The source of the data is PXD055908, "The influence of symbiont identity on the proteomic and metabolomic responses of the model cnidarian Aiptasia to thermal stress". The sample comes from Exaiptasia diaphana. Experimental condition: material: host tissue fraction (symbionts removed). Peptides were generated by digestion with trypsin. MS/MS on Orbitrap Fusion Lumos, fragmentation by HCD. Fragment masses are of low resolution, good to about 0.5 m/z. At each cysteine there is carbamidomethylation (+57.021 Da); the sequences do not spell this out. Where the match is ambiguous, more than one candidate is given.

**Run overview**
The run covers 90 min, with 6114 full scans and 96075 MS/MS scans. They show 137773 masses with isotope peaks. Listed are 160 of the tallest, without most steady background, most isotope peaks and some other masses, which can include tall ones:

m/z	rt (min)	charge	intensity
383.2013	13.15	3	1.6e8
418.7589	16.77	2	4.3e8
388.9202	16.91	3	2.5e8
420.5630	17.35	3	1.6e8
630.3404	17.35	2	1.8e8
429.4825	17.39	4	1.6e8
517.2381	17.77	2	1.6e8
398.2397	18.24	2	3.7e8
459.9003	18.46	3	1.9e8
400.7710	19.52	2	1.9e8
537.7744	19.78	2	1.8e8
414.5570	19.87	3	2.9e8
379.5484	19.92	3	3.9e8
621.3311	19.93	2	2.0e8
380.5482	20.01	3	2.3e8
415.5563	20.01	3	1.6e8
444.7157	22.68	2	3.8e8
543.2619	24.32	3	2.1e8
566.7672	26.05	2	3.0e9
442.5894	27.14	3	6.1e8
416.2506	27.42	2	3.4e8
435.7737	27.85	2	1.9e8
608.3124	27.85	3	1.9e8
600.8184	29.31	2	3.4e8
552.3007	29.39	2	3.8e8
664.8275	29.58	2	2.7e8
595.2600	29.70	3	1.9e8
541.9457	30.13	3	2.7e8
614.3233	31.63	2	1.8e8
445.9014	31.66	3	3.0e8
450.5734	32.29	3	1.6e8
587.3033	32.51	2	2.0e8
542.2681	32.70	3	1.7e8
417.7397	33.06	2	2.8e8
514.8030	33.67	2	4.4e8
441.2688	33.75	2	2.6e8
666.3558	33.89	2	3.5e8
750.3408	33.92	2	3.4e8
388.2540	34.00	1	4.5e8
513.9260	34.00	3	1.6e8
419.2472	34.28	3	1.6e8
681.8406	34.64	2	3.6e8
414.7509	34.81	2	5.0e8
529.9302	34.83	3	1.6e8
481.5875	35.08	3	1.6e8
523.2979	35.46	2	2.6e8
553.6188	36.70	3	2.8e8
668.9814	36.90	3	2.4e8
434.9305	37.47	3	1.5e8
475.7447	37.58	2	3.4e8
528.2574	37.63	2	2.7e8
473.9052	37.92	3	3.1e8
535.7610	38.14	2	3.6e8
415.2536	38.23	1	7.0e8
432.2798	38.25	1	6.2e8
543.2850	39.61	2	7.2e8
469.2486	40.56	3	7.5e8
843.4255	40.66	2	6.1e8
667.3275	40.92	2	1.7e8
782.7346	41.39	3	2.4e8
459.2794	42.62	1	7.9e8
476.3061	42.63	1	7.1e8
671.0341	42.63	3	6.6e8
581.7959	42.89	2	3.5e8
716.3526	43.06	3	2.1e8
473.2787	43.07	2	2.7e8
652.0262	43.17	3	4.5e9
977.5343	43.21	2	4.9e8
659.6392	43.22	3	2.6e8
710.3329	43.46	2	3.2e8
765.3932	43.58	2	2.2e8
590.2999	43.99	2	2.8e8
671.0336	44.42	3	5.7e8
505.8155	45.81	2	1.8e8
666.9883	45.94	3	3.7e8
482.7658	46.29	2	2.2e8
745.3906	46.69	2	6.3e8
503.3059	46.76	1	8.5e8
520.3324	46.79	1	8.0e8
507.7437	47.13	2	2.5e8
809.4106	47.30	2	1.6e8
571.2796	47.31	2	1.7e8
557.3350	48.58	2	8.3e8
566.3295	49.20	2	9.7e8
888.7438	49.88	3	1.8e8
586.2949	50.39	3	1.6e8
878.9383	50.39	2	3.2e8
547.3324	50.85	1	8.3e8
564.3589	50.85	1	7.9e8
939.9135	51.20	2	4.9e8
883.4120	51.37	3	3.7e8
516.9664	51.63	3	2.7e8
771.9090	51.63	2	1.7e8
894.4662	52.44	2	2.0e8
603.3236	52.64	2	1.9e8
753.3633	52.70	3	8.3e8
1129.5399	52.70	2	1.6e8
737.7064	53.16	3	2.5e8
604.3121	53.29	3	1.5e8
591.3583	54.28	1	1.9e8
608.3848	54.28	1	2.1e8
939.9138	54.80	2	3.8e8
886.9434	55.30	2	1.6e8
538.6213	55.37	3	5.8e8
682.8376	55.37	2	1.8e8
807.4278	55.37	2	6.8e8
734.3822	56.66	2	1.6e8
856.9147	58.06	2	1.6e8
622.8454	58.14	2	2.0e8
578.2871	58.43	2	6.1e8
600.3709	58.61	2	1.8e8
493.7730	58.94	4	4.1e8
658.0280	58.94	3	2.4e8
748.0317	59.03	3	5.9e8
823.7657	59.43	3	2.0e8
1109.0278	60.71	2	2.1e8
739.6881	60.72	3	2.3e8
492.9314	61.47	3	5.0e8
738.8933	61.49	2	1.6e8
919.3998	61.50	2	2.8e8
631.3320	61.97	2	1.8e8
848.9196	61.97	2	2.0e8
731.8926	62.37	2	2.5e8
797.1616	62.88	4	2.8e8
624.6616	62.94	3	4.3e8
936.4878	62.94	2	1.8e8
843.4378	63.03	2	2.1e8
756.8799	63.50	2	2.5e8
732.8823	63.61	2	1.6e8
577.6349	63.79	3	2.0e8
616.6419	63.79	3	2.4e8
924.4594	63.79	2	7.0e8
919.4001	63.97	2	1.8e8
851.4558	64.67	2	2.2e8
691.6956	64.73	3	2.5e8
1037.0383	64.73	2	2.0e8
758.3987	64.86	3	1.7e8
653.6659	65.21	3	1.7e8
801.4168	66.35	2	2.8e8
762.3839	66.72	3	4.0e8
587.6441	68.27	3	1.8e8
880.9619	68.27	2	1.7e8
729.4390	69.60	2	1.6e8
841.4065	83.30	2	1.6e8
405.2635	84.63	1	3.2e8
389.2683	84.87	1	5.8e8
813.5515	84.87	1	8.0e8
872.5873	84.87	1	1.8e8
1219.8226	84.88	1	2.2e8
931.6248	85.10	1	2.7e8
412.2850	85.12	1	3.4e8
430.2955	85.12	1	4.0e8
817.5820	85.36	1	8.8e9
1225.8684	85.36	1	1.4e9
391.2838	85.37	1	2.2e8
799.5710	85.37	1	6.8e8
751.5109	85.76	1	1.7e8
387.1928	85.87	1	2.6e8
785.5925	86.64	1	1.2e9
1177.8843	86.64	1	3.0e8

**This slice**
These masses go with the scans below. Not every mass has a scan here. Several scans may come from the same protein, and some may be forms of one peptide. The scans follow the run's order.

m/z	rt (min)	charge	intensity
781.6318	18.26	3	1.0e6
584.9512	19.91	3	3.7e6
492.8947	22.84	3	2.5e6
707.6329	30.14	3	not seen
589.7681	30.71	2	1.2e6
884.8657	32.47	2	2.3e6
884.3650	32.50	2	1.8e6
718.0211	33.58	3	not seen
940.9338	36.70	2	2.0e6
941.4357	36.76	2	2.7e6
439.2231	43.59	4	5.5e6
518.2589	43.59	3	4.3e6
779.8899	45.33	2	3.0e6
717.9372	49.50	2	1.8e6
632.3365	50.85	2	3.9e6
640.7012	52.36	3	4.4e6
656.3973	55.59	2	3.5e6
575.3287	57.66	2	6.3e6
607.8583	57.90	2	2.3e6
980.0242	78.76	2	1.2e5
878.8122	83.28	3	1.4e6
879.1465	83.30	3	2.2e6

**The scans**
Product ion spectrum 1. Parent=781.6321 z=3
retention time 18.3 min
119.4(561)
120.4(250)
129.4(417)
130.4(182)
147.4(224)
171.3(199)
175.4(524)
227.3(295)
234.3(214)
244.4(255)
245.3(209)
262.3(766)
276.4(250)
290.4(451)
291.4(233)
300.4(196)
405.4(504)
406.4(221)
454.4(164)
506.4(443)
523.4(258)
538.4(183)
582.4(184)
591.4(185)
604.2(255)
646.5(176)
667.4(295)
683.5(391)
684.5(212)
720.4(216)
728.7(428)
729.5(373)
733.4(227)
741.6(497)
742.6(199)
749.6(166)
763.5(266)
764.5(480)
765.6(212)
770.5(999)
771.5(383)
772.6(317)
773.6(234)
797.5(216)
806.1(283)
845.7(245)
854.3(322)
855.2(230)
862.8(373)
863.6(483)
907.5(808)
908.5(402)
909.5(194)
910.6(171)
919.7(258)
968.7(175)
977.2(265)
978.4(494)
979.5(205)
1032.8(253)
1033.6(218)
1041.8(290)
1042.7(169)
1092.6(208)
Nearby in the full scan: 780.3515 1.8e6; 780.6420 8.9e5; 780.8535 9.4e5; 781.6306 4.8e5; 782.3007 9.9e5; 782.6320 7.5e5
Top hit: TCEDINECDNNAHSCGQYR
How sure: 99%
Fragment matches: y1 (175.4) | y4 (523.4) | y5 (683.5) | y6 (770.5) | y7 (907.5) | y7(2+) (454.4) | y8 (978.4) | y9 (1092.6) | y10(2+) (604.2) | y12(2+) (741.6) | y13(2+) (806.1) | y14(2+) (862.8) | y15(2+) (919.7) | y16(2+) (977.2) | y17(2+) (1041.8) | b2 (262.3) | b4 (506.4) | b6 (733.4) | a5 (591.4) | y5 isotope (684.5) | y6 isotope (771.5) | y7 isotope (908.5) | y8 isotope (979.5)

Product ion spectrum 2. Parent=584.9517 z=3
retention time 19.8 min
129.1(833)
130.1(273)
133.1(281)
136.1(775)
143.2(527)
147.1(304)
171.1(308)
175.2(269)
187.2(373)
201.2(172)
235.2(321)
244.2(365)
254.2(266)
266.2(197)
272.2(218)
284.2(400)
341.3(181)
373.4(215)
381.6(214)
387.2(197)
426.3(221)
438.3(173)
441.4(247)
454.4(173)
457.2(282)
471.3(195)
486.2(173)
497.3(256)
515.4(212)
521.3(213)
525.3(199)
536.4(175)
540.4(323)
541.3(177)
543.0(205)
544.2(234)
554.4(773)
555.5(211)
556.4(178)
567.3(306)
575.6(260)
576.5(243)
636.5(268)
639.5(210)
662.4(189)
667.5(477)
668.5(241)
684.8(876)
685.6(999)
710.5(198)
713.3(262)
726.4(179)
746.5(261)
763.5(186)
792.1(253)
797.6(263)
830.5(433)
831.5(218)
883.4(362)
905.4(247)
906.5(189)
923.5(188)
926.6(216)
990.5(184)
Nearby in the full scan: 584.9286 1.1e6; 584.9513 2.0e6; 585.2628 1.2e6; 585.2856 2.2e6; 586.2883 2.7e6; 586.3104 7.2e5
Top hit: KLSEGM[+15.9949]TCYLGNVHK
How sure: 99%
Fragment matches: y1 (147.1) | y2 (284.2) | y4 (497.3) | y5 (554.4) | y6 (667.5) | y7 (830.5) | y8 (990.5) | b5 (515.4) | b6 (662.4) | b7 (763.5) | b8 (923.5) | y1-H2O (129.1) | y2-H2O (266.2) | b7-H2O(2+) (373.4) | b8-H2O (905.4) | b13-H2O(2+) (726.4) | Imm-Y (136.1) | y5 isotope (555.5) | y6 isotope (668.5) | y7 isotope (831.5)

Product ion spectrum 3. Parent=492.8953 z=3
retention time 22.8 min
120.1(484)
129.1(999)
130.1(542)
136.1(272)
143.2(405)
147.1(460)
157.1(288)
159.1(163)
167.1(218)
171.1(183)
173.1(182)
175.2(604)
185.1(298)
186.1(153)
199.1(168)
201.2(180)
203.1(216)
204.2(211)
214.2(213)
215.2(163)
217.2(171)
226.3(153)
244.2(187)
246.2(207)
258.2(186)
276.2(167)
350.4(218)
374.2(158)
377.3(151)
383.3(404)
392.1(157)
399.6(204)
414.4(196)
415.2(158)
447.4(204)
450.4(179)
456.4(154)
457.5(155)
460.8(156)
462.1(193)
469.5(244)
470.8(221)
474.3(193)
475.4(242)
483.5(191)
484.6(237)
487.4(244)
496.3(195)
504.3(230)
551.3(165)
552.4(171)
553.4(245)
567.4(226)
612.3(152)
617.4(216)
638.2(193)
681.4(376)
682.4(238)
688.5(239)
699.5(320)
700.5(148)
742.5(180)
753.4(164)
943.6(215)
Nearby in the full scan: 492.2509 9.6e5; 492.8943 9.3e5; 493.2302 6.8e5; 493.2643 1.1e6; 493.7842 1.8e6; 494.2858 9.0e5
Top hit: TTDSEDFNAIHAR
How sure: 99%
Fragment matches: y1 (175.2) | y2 (246.2) | y3 (383.3) | y4 (496.3) | y5 (567.4) | y6 (681.4) | y8 (943.6) | y11(2+) (638.2) | y12(2+) (688.5) | b2 (203.1) | y1-H2O (157.1) | b2-H2O (185.1) | Imm-F (120.1)

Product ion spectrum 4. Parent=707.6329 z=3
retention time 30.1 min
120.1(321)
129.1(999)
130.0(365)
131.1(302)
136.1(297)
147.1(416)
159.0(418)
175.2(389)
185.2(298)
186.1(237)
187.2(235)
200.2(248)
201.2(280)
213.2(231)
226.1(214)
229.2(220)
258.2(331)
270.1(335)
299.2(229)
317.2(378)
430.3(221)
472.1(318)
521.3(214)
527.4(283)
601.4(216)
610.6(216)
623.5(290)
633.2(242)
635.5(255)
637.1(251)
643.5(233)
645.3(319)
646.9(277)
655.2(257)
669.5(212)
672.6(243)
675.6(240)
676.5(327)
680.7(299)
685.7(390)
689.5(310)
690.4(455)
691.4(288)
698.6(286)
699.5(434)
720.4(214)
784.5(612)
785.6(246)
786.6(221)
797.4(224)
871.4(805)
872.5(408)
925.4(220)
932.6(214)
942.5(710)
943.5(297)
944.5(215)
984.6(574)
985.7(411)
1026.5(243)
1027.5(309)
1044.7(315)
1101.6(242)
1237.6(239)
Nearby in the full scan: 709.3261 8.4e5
Top hit: SAVSDLDECSDPSLSNCHK
How sure: 90%
Fragment matches: y1 (147.1) | y5 (645.3) | y8 (942.5) | y16(2+) (932.6) | y17(3+) (655.2) | b2 (159.0) | b3 (258.2) | y1-H2O (129.1) | y8-NH3 (925.4) | y8 isotope (943.5)

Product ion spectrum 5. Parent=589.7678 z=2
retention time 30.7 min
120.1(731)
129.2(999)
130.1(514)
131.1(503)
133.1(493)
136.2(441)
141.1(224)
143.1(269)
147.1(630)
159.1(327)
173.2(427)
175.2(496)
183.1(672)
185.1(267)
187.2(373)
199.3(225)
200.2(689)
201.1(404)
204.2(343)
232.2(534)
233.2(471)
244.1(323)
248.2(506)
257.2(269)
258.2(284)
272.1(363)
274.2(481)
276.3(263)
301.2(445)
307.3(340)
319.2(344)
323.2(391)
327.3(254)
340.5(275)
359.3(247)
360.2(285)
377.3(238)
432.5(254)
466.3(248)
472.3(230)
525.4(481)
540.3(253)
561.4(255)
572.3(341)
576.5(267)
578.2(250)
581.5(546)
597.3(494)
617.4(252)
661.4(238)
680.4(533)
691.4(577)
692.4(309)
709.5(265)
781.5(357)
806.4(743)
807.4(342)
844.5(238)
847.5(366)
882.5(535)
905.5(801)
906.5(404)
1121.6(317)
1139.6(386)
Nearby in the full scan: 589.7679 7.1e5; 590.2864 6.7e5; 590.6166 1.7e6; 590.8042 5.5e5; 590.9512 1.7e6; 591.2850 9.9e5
Top hit: LCVDINECR
How sure: 90%
Fragment matches: y1 (175.2) | y4 (578.2) | y5 (691.4) | y6 (806.4) | y7 (905.5) | b2 (274.2) | b7 (844.5) | b2-NH3 (257.2) | y5 isotope (692.4) | y6 isotope (807.4) | y7 isotope (906.5)

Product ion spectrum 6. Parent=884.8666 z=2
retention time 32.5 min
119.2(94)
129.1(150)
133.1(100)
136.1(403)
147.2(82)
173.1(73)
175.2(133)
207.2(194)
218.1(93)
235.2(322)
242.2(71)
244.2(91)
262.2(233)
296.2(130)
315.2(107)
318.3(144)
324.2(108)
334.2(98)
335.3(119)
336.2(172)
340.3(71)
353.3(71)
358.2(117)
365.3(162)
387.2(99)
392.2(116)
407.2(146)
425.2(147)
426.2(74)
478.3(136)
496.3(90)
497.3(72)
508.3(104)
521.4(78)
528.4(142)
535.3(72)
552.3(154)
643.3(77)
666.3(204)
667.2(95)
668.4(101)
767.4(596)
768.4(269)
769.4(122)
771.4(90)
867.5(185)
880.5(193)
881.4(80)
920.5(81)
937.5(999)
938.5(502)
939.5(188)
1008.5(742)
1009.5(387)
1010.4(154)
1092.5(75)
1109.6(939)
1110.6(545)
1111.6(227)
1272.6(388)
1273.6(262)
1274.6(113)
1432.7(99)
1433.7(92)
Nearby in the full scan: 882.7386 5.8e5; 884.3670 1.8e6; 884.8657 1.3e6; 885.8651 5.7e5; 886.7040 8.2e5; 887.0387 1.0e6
Top hit: YATCYTAGITNCGCR selected as M+1
How sure: 99%
Fragment matches: y1 (175.2) | y2 (335.3) | y3 (392.2) | y4 (552.3) | y5 (666.3) | y6 (767.4) | y7 (880.5) | y8 (937.5) | y9 (1008.5) | y10 (1109.6) | y11 (1272.6) | y12 (1432.7) | b2 (235.2) | b3 (336.2) | b4 (496.3) | b13 (1433.7) | y4-NH3 (535.3) | y8-NH3 (920.5) | y10-NH3 (1092.5) | b2-NH3 (218.1) | b4-H2O (478.3) | a2 (207.2) | b3-H2O or y2-NH3 (318.3) | y5 isotope (667.2) | y6 isotope (768.4) | y7 isotope (881.4) | y8 isotope (938.5) | y9 isotope (1009.5) | y10 isotope (1110.6) | y11 isotope (1273.6)

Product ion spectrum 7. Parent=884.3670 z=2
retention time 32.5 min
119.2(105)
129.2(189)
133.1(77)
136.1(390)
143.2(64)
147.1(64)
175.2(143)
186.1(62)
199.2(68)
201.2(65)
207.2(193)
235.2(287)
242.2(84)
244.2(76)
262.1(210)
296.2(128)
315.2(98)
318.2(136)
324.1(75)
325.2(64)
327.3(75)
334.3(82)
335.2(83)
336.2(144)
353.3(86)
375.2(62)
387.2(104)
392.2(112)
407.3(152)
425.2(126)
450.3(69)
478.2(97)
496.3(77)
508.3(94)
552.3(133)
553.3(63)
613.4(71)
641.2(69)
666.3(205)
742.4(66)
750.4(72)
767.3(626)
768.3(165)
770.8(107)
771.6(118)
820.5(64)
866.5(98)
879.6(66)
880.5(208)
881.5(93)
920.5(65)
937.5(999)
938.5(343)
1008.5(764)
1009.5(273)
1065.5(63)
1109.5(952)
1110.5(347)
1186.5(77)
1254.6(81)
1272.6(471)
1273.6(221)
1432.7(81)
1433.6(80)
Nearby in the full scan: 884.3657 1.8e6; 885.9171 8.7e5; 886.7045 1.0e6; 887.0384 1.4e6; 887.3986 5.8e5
Top hit: YATCYTAGITNCGCR
How sure: 99%
Fragment matches: y1 (175.2) | y2 (335.2) | y3 (392.2) | y4 (552.3) | y5 (666.3) | y6 (767.3) | y7 (880.5) | y8 (937.5) | y9 (1008.5) | y10 (1109.5) | y11 (1272.6) | y12 (1432.7) | b2 (235.2) | b3 (336.2) | b4 (496.3) | b13 (1433.6) | y3-NH3 (375.2) | y6-NH3 (750.4) | y8-NH3 (920.5) | y11-H2O (1254.6) | b3-H2O (318.2) | b4-H2O (478.2) | b5-H2O (641.2) | b6-H2O (742.4) | a2 (207.2) | y4 isotope (553.3) | y6 isotope (768.3) | y7 isotope (881.5) | y8 isotope (938.5) | y9 isotope (1009.5) | y10 isotope (1110.5) | y11 isotope (1273.6)

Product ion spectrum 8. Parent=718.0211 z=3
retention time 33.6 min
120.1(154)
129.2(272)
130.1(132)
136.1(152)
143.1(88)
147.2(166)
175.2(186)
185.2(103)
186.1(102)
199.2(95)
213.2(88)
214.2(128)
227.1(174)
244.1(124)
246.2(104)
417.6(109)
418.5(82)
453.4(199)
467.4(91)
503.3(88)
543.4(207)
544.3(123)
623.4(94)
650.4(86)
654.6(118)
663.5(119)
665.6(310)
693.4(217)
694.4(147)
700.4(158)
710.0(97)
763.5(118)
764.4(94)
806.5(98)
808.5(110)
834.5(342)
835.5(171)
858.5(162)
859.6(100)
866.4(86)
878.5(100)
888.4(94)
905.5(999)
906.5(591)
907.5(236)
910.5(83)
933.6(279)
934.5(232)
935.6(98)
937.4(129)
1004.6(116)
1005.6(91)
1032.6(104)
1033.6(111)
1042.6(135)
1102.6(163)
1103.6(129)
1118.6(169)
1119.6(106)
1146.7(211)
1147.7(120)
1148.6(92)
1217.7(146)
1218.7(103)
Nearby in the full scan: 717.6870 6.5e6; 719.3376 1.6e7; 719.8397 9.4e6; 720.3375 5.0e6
Top hit: LRSEYNAVVNVPDTNSSER selected as M+2
How sure: 99%
Fragment matches: y1 (175.2) | y6 (693.4) | y7 (808.5) | y8 (905.5) | y8(2+) (453.4) | y9 (1004.6) | y10 (1118.6) | y11 (1217.7) | b6 (763.5) | b7 (834.5) | b8 (933.6) | b8(2+) (467.4) | b9 (1032.6) | b10 (1146.7) | b11(2+) (623.4) | a7 (806.5) | y8-NH3 or y16-H2O(2+) (888.4) | Imm-Y (136.1) | b7 isotope (835.5) | y8 isotope (906.5) | y9 isotope (1005.6) | y10 isotope (1119.6) | b10 isotope (1147.7) | y11 isotope (1218.7)

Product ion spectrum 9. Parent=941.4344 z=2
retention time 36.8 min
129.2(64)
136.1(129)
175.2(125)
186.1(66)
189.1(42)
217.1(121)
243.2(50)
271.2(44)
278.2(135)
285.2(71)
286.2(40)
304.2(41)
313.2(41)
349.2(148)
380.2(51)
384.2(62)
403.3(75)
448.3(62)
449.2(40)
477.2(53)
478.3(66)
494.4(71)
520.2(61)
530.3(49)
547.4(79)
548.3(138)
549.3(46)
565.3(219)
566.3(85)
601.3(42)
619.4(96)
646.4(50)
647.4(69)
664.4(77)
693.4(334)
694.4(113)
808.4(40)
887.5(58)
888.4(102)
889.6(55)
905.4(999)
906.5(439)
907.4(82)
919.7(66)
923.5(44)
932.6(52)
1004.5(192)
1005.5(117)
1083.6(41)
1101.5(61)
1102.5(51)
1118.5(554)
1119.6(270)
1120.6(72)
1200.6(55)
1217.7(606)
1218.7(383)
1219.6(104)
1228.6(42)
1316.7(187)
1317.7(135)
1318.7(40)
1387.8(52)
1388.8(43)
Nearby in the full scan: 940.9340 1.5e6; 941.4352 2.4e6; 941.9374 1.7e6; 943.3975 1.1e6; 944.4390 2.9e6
Top hit: SEYNAVVNVPDTNSSER selected as M+1
How sure: 99%
Fragment matches: y1 (175.2) | y2 (304.2) | y4 (478.3) | y6 (693.4) | y7 (808.4) | y8 (905.4) | y9 (1004.5) | y10 (1118.5) | y11 (1217.7) | y12 (1316.7) | y13 (1387.8) | b2 (217.1) | b3 (380.2) | b5 (565.3) | b6 (664.4) | y8-H2O (887.5) | y10-NH3 (1101.5) | y11-NH3 (1200.6) | b4-NH3 (477.2) | b5-H2O (547.4) | b5-NH3 (548.3) | b6-H2O (646.4) | b6-NH3 (647.4) | a2 (189.1) | y8-NH3 or y16-H2O(2+) (888.4) | Imm-Y (136.1) | b5-NH3 isotope (549.3) | b5 isotope (566.3) | y6 isotope (694.4) | y8 isotope (906.5) | y9 isotope (1005.5) | y10-NH3 isotope (1102.5) | y10 isotope (1119.6) | y11 isotope (1218.7) | y12 isotope (1317.7) | y13 isotope (1388.8)

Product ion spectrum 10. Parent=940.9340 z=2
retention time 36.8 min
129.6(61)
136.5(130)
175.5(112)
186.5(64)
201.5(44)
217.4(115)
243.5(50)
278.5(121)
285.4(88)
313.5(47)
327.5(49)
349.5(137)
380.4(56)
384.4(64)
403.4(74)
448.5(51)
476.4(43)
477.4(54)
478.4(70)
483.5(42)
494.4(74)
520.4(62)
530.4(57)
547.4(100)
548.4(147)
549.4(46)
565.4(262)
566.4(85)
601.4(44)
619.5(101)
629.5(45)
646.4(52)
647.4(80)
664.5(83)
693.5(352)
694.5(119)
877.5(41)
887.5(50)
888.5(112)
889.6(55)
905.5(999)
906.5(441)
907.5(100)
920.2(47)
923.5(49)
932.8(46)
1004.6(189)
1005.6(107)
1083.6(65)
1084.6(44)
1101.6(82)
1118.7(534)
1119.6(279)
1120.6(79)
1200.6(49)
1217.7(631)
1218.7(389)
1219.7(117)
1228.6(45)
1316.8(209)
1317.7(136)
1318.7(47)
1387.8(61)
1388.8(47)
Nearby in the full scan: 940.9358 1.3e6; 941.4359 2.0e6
Top hit: SEYNAVVNVPDTNSSER
How sure: 99%
Fragment matches: y4 (478.4) | y6 (693.5) | y8 (905.5) | y9 (1004.6) | y10 (1118.7) | y11 (1217.7) | y12 (1316.8) | y13 (1387.8) | b4 (494.4) | b5 (565.4) | b6 (664.5) | b8 (877.5) | y8-H2O (887.5) | y10-NH3 (1101.6) | y11-NH3 (1200.6) | b4-H2O (476.4) | b4-NH3 (477.4) | b5-H2O (547.4) | b5-NH3 (548.4) | b6-H2O (646.4) | b6-NH3 (647.4) | y8-NH3 or y16-H2O(2+) (888.5) | b5-NH3 isotope (549.4) | b5 isotope (566.4) | y8 isotope (906.5) | y9 isotope (1005.6) | y10 isotope (1119.6) | y11 isotope (1218.7) | y12 isotope (1317.7) | y13 isotope (1388.8)

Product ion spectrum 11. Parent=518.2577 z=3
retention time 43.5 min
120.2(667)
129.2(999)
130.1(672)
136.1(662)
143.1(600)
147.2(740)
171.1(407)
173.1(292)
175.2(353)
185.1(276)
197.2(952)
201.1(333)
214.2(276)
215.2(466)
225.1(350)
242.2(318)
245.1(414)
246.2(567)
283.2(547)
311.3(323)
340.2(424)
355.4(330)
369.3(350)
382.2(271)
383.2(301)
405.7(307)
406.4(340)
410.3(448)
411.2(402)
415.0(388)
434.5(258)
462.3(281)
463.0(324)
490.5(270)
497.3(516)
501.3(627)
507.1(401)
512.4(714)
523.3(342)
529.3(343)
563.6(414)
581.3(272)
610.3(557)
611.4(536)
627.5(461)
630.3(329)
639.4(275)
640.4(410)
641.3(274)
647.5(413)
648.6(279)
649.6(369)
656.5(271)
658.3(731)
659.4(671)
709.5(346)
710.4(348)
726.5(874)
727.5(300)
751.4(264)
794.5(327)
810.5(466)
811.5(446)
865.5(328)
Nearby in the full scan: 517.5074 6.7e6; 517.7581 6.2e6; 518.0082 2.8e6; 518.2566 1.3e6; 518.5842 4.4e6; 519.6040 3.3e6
Top hit: not identified

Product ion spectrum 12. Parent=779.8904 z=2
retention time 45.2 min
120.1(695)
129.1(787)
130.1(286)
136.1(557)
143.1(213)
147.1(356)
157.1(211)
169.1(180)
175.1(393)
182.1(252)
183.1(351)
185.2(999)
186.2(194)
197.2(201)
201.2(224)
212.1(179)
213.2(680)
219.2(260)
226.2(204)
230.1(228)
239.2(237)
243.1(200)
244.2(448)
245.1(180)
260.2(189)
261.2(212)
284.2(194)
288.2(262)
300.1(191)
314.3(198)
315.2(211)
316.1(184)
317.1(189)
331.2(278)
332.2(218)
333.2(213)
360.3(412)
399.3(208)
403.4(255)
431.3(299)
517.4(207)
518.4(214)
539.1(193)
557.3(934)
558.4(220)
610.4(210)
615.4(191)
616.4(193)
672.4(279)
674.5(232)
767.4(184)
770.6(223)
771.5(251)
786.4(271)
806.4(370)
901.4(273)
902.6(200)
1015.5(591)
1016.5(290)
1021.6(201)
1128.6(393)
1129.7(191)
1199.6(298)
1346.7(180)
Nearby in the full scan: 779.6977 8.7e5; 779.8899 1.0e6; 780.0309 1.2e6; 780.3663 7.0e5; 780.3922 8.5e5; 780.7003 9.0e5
Top hit: VIFALNDNDPESPK
How sure: 99%
Fragment matches: y1 (147.1) | y2 (244.2) | y3 (331.2) | y5 (557.3) | y6 (672.4) | y7 (786.4) | y8 (901.4) | y9 (1015.5) | y10 (1128.6) | y11 (1199.6) | y12 (1346.7) | b2 (213.2) | b3 (360.3) | b4 (431.3) | y1-H2O (129.1) | y2-H2O (226.2) | y3-NH3 (314.3) | a2 (185.2) | a4 (403.4) | Imm-F (120.1) | y5 isotope (558.4) | y8 isotope (902.6) | y9 isotope (1016.5) | y10 isotope (1129.7)

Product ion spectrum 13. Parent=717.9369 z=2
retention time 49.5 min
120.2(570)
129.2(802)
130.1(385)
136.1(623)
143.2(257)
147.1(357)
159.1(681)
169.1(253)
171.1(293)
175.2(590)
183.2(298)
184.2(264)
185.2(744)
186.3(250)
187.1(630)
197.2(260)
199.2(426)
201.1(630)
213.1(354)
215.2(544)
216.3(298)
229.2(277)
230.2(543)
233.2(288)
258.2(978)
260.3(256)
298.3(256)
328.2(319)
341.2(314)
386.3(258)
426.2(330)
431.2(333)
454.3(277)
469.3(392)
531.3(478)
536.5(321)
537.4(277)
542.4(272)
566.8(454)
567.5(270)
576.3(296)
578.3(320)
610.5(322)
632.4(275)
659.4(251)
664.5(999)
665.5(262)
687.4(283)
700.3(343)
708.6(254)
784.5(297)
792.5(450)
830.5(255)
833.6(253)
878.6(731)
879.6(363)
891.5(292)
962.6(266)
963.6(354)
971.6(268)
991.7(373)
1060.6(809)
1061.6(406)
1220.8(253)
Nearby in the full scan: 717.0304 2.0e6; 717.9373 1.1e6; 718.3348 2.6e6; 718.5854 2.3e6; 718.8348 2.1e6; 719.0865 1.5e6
Top hit: ITTQITIPIIGHK
How sure: 99%
Fragment matches: y1 (147.1) | y3 (341.2) | y4 (454.3) | y5 (567.5) | y6 (664.5) | y8 (878.6) | y9 (991.7) | y11 (1220.8) | b2 (215.2) | y1-H2O (129.2) | b2-H2O (197.2) | b3-H2O (298.3) | b4-H2O (426.2) | b9-H2O (963.6) | a2 (187.1) | y6 isotope (665.5) | y8 isotope (879.6)

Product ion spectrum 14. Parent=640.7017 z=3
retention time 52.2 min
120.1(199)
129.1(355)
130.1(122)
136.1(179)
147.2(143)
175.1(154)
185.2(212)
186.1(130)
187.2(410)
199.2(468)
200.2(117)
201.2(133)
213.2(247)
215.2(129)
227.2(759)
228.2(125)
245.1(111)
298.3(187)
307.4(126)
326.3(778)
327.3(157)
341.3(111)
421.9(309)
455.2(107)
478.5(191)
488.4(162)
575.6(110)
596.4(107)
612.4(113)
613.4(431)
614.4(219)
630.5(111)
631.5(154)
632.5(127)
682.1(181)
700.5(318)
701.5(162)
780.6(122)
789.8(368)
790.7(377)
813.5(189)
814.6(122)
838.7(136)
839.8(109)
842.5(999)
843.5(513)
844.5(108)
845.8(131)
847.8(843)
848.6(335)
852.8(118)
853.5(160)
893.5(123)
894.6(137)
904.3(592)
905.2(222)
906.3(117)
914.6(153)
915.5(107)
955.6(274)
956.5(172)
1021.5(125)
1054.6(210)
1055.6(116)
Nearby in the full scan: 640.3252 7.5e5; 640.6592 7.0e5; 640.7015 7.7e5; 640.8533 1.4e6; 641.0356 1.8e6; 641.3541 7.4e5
Top hit: ILDNRPPSITLSPEVIR
How sure: 99%
Fragment matches: y1 (175.1) | y5 (613.4) | y6 (700.5) | y7 (813.5) | y8 (914.6) | y14(2+) (789.8) | y15(2+) (847.8) | y16(2+) (904.3) | b2 (227.2) | b5 (612.4) | b8 (893.5) | y5-NH3 (596.4) | a2 (199.2) | y5 isotope (614.4) | y6 isotope (701.5) | y7 isotope (814.6) | y8 isotope (915.5)

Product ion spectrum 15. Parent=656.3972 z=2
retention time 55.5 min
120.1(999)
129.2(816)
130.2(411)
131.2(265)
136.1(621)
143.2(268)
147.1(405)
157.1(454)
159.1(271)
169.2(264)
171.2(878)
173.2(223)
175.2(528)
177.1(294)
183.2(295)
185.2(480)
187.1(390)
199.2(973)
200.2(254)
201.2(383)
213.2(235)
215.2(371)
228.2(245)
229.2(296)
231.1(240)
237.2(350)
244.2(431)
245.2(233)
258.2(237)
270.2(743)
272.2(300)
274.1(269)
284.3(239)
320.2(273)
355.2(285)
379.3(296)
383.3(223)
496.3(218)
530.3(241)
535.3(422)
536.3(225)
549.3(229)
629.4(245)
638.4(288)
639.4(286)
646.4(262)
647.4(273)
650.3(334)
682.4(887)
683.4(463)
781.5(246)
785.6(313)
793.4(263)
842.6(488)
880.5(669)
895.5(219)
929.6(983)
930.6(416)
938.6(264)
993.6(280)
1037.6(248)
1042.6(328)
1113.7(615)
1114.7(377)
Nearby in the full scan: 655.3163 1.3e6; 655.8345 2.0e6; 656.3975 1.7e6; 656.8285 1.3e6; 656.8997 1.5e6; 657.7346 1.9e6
Top hit: VVAISGPLDTIVK
How sure: 99%
Fragment matches: y1 (147.1) | y7 (785.6) | y8 (842.6) | y9 (929.6) | y10 (1042.6) | y11 (1113.7) | b2 (199.2) | b3 (270.2) | b4 (383.3) | y1-H2O (129.2) | y2-H2O (228.2) | y2-NH3 (229.2) | a2 (171.2) | a4 (355.2) | precursor-H2O(2+) (647.4) | y9 isotope (930.6) | y11 isotope (1114.7)

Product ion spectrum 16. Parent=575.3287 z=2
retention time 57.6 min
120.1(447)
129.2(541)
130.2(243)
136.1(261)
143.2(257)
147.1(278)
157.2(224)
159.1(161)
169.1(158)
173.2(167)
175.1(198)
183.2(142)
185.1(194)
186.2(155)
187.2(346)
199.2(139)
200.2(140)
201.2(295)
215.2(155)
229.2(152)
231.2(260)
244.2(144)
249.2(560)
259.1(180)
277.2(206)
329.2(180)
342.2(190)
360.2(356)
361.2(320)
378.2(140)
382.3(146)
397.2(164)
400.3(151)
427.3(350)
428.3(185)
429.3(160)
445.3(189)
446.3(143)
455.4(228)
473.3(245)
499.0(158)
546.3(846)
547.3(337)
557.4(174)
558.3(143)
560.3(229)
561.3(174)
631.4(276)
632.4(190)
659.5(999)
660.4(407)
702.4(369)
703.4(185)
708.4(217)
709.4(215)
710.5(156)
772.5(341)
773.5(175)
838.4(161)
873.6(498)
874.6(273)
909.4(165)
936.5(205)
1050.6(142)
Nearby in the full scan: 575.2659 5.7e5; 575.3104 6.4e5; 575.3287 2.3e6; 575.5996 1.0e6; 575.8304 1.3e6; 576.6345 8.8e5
Top hit: EFTILGQTIK
How sure: 99%
Fragment matches: y1 (147.1) | y5 (546.3) | y6 (659.5) | y7 (772.5) | y8 (873.6) | b2 (277.2) | b3 (378.2) | y1-H2O (129.2) | b2-H2O (259.1) | b3-H2O (360.2) | b4-H2O (473.3) | a2 (249.2) | Imm-F (120.1) | y5 isotope (547.3) | y6 isotope (660.4) | y7 isotope (773.5) | y8 isotope (874.6)

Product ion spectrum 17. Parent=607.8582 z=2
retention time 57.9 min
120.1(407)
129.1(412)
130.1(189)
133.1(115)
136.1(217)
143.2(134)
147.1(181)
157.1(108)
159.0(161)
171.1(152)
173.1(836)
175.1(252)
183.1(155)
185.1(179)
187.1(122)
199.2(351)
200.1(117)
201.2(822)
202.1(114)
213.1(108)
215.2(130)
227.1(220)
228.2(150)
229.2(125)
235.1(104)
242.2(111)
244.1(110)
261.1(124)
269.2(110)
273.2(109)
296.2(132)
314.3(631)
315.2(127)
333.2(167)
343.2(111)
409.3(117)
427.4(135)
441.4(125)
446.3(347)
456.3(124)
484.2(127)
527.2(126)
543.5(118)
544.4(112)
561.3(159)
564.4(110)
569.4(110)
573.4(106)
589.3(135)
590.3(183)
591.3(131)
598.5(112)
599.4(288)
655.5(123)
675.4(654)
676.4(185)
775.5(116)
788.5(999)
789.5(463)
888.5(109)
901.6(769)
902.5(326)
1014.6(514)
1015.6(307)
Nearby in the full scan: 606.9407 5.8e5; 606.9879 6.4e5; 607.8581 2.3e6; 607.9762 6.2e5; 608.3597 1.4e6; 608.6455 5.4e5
Top hit: SILLLNDLGTR
How sure: 99%
Fragment matches: y1 (175.1) | y3 (333.2) | y4 (446.3) | y5 (561.3) | y6 (675.4) | y7 (788.5) | y8 (901.6) | y9 (1014.6) | y10(2+) (564.4) | b2 (201.2) | b3 (314.3) | b4 (427.4) | y1-H2O (157.1) | b2-H2O (183.1) | b3-H2O (296.2) | b4-H2O (409.3) | a2 (173.1) | y6 isotope (676.4) | y7 isotope (789.5) | y8 isotope (902.5) | y9 isotope (1015.6)

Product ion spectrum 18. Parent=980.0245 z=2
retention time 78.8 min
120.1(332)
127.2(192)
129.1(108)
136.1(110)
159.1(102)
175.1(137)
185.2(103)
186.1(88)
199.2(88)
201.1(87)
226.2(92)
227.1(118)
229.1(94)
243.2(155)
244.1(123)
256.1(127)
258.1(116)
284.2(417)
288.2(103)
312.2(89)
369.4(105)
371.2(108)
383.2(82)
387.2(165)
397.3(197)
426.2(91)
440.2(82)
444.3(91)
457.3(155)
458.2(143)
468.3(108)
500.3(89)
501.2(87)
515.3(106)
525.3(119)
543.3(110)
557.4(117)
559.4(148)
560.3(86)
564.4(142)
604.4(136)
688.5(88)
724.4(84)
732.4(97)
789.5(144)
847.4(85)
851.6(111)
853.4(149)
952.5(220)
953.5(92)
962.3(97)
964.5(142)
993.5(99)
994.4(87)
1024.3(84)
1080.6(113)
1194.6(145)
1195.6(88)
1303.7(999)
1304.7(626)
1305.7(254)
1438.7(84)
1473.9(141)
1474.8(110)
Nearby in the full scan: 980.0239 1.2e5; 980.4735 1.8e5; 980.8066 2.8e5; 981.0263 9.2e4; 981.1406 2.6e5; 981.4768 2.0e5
Top hit: TGVEVGIPELLTADEFLR
How sure: 99%
Fragment matches: y1 (175.1) | y2 (288.2) | y4 (564.4) | y7 (851.6) | y8 (964.5) | y11 (1303.7) | y13 (1473.9) | b2 (159.1) | b3 (258.1) | b4 (387.2) | b6 (543.3) | y6-H2O (732.4) | b5-H2O (468.3) | b6-H2O (525.3) | a6 (515.3) | Imm-F (120.1) | y11 isotope (1304.7) | y13 isotope (1474.8)

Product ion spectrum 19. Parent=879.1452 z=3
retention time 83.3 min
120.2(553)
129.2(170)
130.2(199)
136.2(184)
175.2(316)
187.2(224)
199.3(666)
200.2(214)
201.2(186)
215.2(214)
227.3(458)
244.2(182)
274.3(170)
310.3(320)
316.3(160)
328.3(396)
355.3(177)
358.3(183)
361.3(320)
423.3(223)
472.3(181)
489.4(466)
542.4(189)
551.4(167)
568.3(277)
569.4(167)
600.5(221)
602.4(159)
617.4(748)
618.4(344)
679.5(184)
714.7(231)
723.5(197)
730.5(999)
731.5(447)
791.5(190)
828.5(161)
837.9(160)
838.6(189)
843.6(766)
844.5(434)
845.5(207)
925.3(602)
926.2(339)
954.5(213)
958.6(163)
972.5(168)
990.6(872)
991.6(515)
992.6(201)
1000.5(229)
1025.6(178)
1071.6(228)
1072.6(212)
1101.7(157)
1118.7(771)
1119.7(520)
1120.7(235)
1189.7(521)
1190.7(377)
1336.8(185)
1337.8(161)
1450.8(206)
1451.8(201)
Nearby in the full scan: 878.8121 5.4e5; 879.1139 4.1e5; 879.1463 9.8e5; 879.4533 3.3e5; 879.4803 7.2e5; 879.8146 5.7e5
Top hit: IITITGTQDQINFAQFLLQQSVR selected as M+1
How sure: 98%
Fragment matches: y1 (175.2) | y2 (274.3) | y3 (361.3) | y4 (489.4) | y5 (617.4) | y6 (730.5) | y7 (843.6) | y8 (990.6) | y9 (1118.7) | y10 (1189.7) | y11 (1336.8) | y12 (1450.8) | b2 (227.3) | b3 (328.3) | b5 (542.4) | b8 (828.5) | b10 (1071.6) | b13(2+) (723.5) | y5-NH3 (600.5) | y9-NH3 (1101.7) | b3-H2O (310.3) | b4-H2O (423.3) | b13-H2O(2+) (714.7) | a2 (199.3) | y4-NH3 or b9(2+) (472.3) | Imm-F (120.2) | y5 isotope (618.4) | y6 isotope (731.5) | y7 isotope (844.5) | y8 isotope (991.6) | y9 isotope (1119.7) | y10 isotope (1190.7) | y11 isotope (1337.8) | y12 isotope (1451.8)

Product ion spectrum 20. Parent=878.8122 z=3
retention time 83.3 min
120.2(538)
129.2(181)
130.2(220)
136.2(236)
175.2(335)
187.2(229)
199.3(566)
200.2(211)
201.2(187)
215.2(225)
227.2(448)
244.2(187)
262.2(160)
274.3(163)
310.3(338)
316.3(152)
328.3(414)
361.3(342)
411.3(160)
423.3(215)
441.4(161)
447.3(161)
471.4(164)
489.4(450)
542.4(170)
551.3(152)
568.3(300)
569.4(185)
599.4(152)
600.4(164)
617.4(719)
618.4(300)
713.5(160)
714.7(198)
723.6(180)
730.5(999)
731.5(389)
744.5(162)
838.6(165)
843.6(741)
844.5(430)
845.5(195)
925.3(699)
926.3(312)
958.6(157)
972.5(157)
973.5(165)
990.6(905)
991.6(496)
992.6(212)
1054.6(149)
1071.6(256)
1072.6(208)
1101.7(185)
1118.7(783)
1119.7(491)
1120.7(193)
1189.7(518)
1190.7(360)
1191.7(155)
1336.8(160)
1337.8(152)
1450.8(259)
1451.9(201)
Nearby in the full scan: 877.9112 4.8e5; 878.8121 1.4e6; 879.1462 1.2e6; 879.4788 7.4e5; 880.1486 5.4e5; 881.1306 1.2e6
Top hit: IITITGTQDQINFAQFLLQQSVR
How sure: 99%
Fragment matches: y1 (175.2) | y2 (274.3) | y3 (361.3) | y4 (489.4) | y5 (617.4) | y6 (730.5) | y7 (843.6) | y8 (990.6) | y9 (1118.7) | y10 (1189.7) | y11 (1336.8) | y12 (1450.8) | b2 (227.2) | b3 (328.3) | b4 (441.4) | b5 (542.4) | b10 (1071.6) | b13(2+) (723.6) | y4-H2O (471.4) | y5-NH3 (600.4) | y6-NH3 (713.5) | y8-H2O (972.5) | y8-NH3 (973.5) | y9-NH3 (1101.7) | b3-H2O (310.3) | b4-H2O (423.3) | b10-NH3 (1054.6) | b13-H2O(2+) (714.7) | a2 (199.3) | b6 or y5-H2O (599.4) | Imm-F (120.2) | y5 isotope (618.4) | y6 isotope (731.5) | y7 isotope (844.5) | y8 isotope (991.6) | b10 isotope (1072.6) | y9 isotope (1119.7) | y10 isotope (1190.7) | y11 isotope (1337.8) | y12 isotope (1451.9)

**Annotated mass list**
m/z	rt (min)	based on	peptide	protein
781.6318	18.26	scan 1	TCEDINECDNNAHSCGQYR	Uncharacterized protein (A0A913Y8P7)
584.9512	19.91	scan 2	KLSEGM[+15.9949]TCYLGNVHK	Uncharacterized protein (A0A913XGR2)
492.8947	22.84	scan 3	TTDSEDFNAIHAR	Uncharacterized protein (A0A913Y8P7)
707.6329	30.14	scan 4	SAVSDLDECSDPSLSNCHK	Uncharacterized protein (A0A913Y8P7)
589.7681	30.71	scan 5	LCVDINECR	Uncharacterized protein (A0A913Y8P7)
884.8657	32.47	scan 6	YATCYTAGITNCGCR selected as M+1	Uncharacterized protein (A0A913XGR2)
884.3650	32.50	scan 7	YATCYTAGITNCGCR	Uncharacterized protein (A0A913XGR2)
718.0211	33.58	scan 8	LRSEYNAVVNVPDTNSSER selected as M+2	K Homology domain-containing protein (A0A913XIN7)
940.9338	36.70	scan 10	SEYNAVVNVPDTNSSER	K Homology domain-containing protein (A0A913XIN7)
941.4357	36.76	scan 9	SEYNAVVNVPDTNSSER selected as M+1	K Homology domain-containing protein (A0A913XIN7)
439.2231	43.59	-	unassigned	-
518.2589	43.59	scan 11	unassigned	-
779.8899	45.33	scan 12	VIFALNDNDPESPK	DOMON domain-containing protein (A0A913YV30)
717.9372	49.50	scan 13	ITTQITIPIIGHK	Uncharacterized protein (A0A913XGR2)
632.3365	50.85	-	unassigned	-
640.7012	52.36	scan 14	ILDNRPPSITLSPEVIR	Uncharacterized protein (A0A913Y8P7)
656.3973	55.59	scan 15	VVAISGPLDTIVK	K Homology domain-containing protein (A0A913XIN7)
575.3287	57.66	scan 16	EFTILGQTIK	Uncharacterized protein (A0A913XGR2)
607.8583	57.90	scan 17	SILLLNDLGTR	DOMON domain-containing protein (A0A913YV30)
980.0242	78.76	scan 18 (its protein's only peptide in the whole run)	TGVEVGIPELLTADEFLR	Calponin-homology (CH) domain-containing protein (A0A913WSE1) (rests on one peptide)
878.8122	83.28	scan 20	IITITGTQDQINFAQFLLQQSVR	K Homology domain-containing protein (A0A913XIN7)
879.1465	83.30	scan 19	IITITGTQDQINFAQFLLQQSVR selected as M+1	K Homology domain-containing protein (A0A913XIN7)

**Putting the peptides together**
- Scans 1, 3, 4, 5 and 14: 5 peptides of Uncharacterized protein (A0A913Y8P7). These scans cover residues 626-634, 1305-1317, 1548-1564, 2024-2042 and 2172-2190 of its 2337 residues.
- Scans 2, 6, 7, 13 and 16: 4 peptides of Uncharacterized protein (A0A913XGR2). These scans cover residues 69-83, 93-102, 161-175 and 186-198 of its 207 residues.
- Scans 8, 9, 10, 15, 19 and 20: 4 peptides of K Homology domain-containing protein (A0A913XIN7). These scans cover residues 91-109, 190-202 and 379-401 of its 408 residues.
- Scans 12 and 17: 2 peptides of DOMON domain-containing protein (A0A913YV30). These scans cover residues 143-156 and 168-178 of its 409 residues.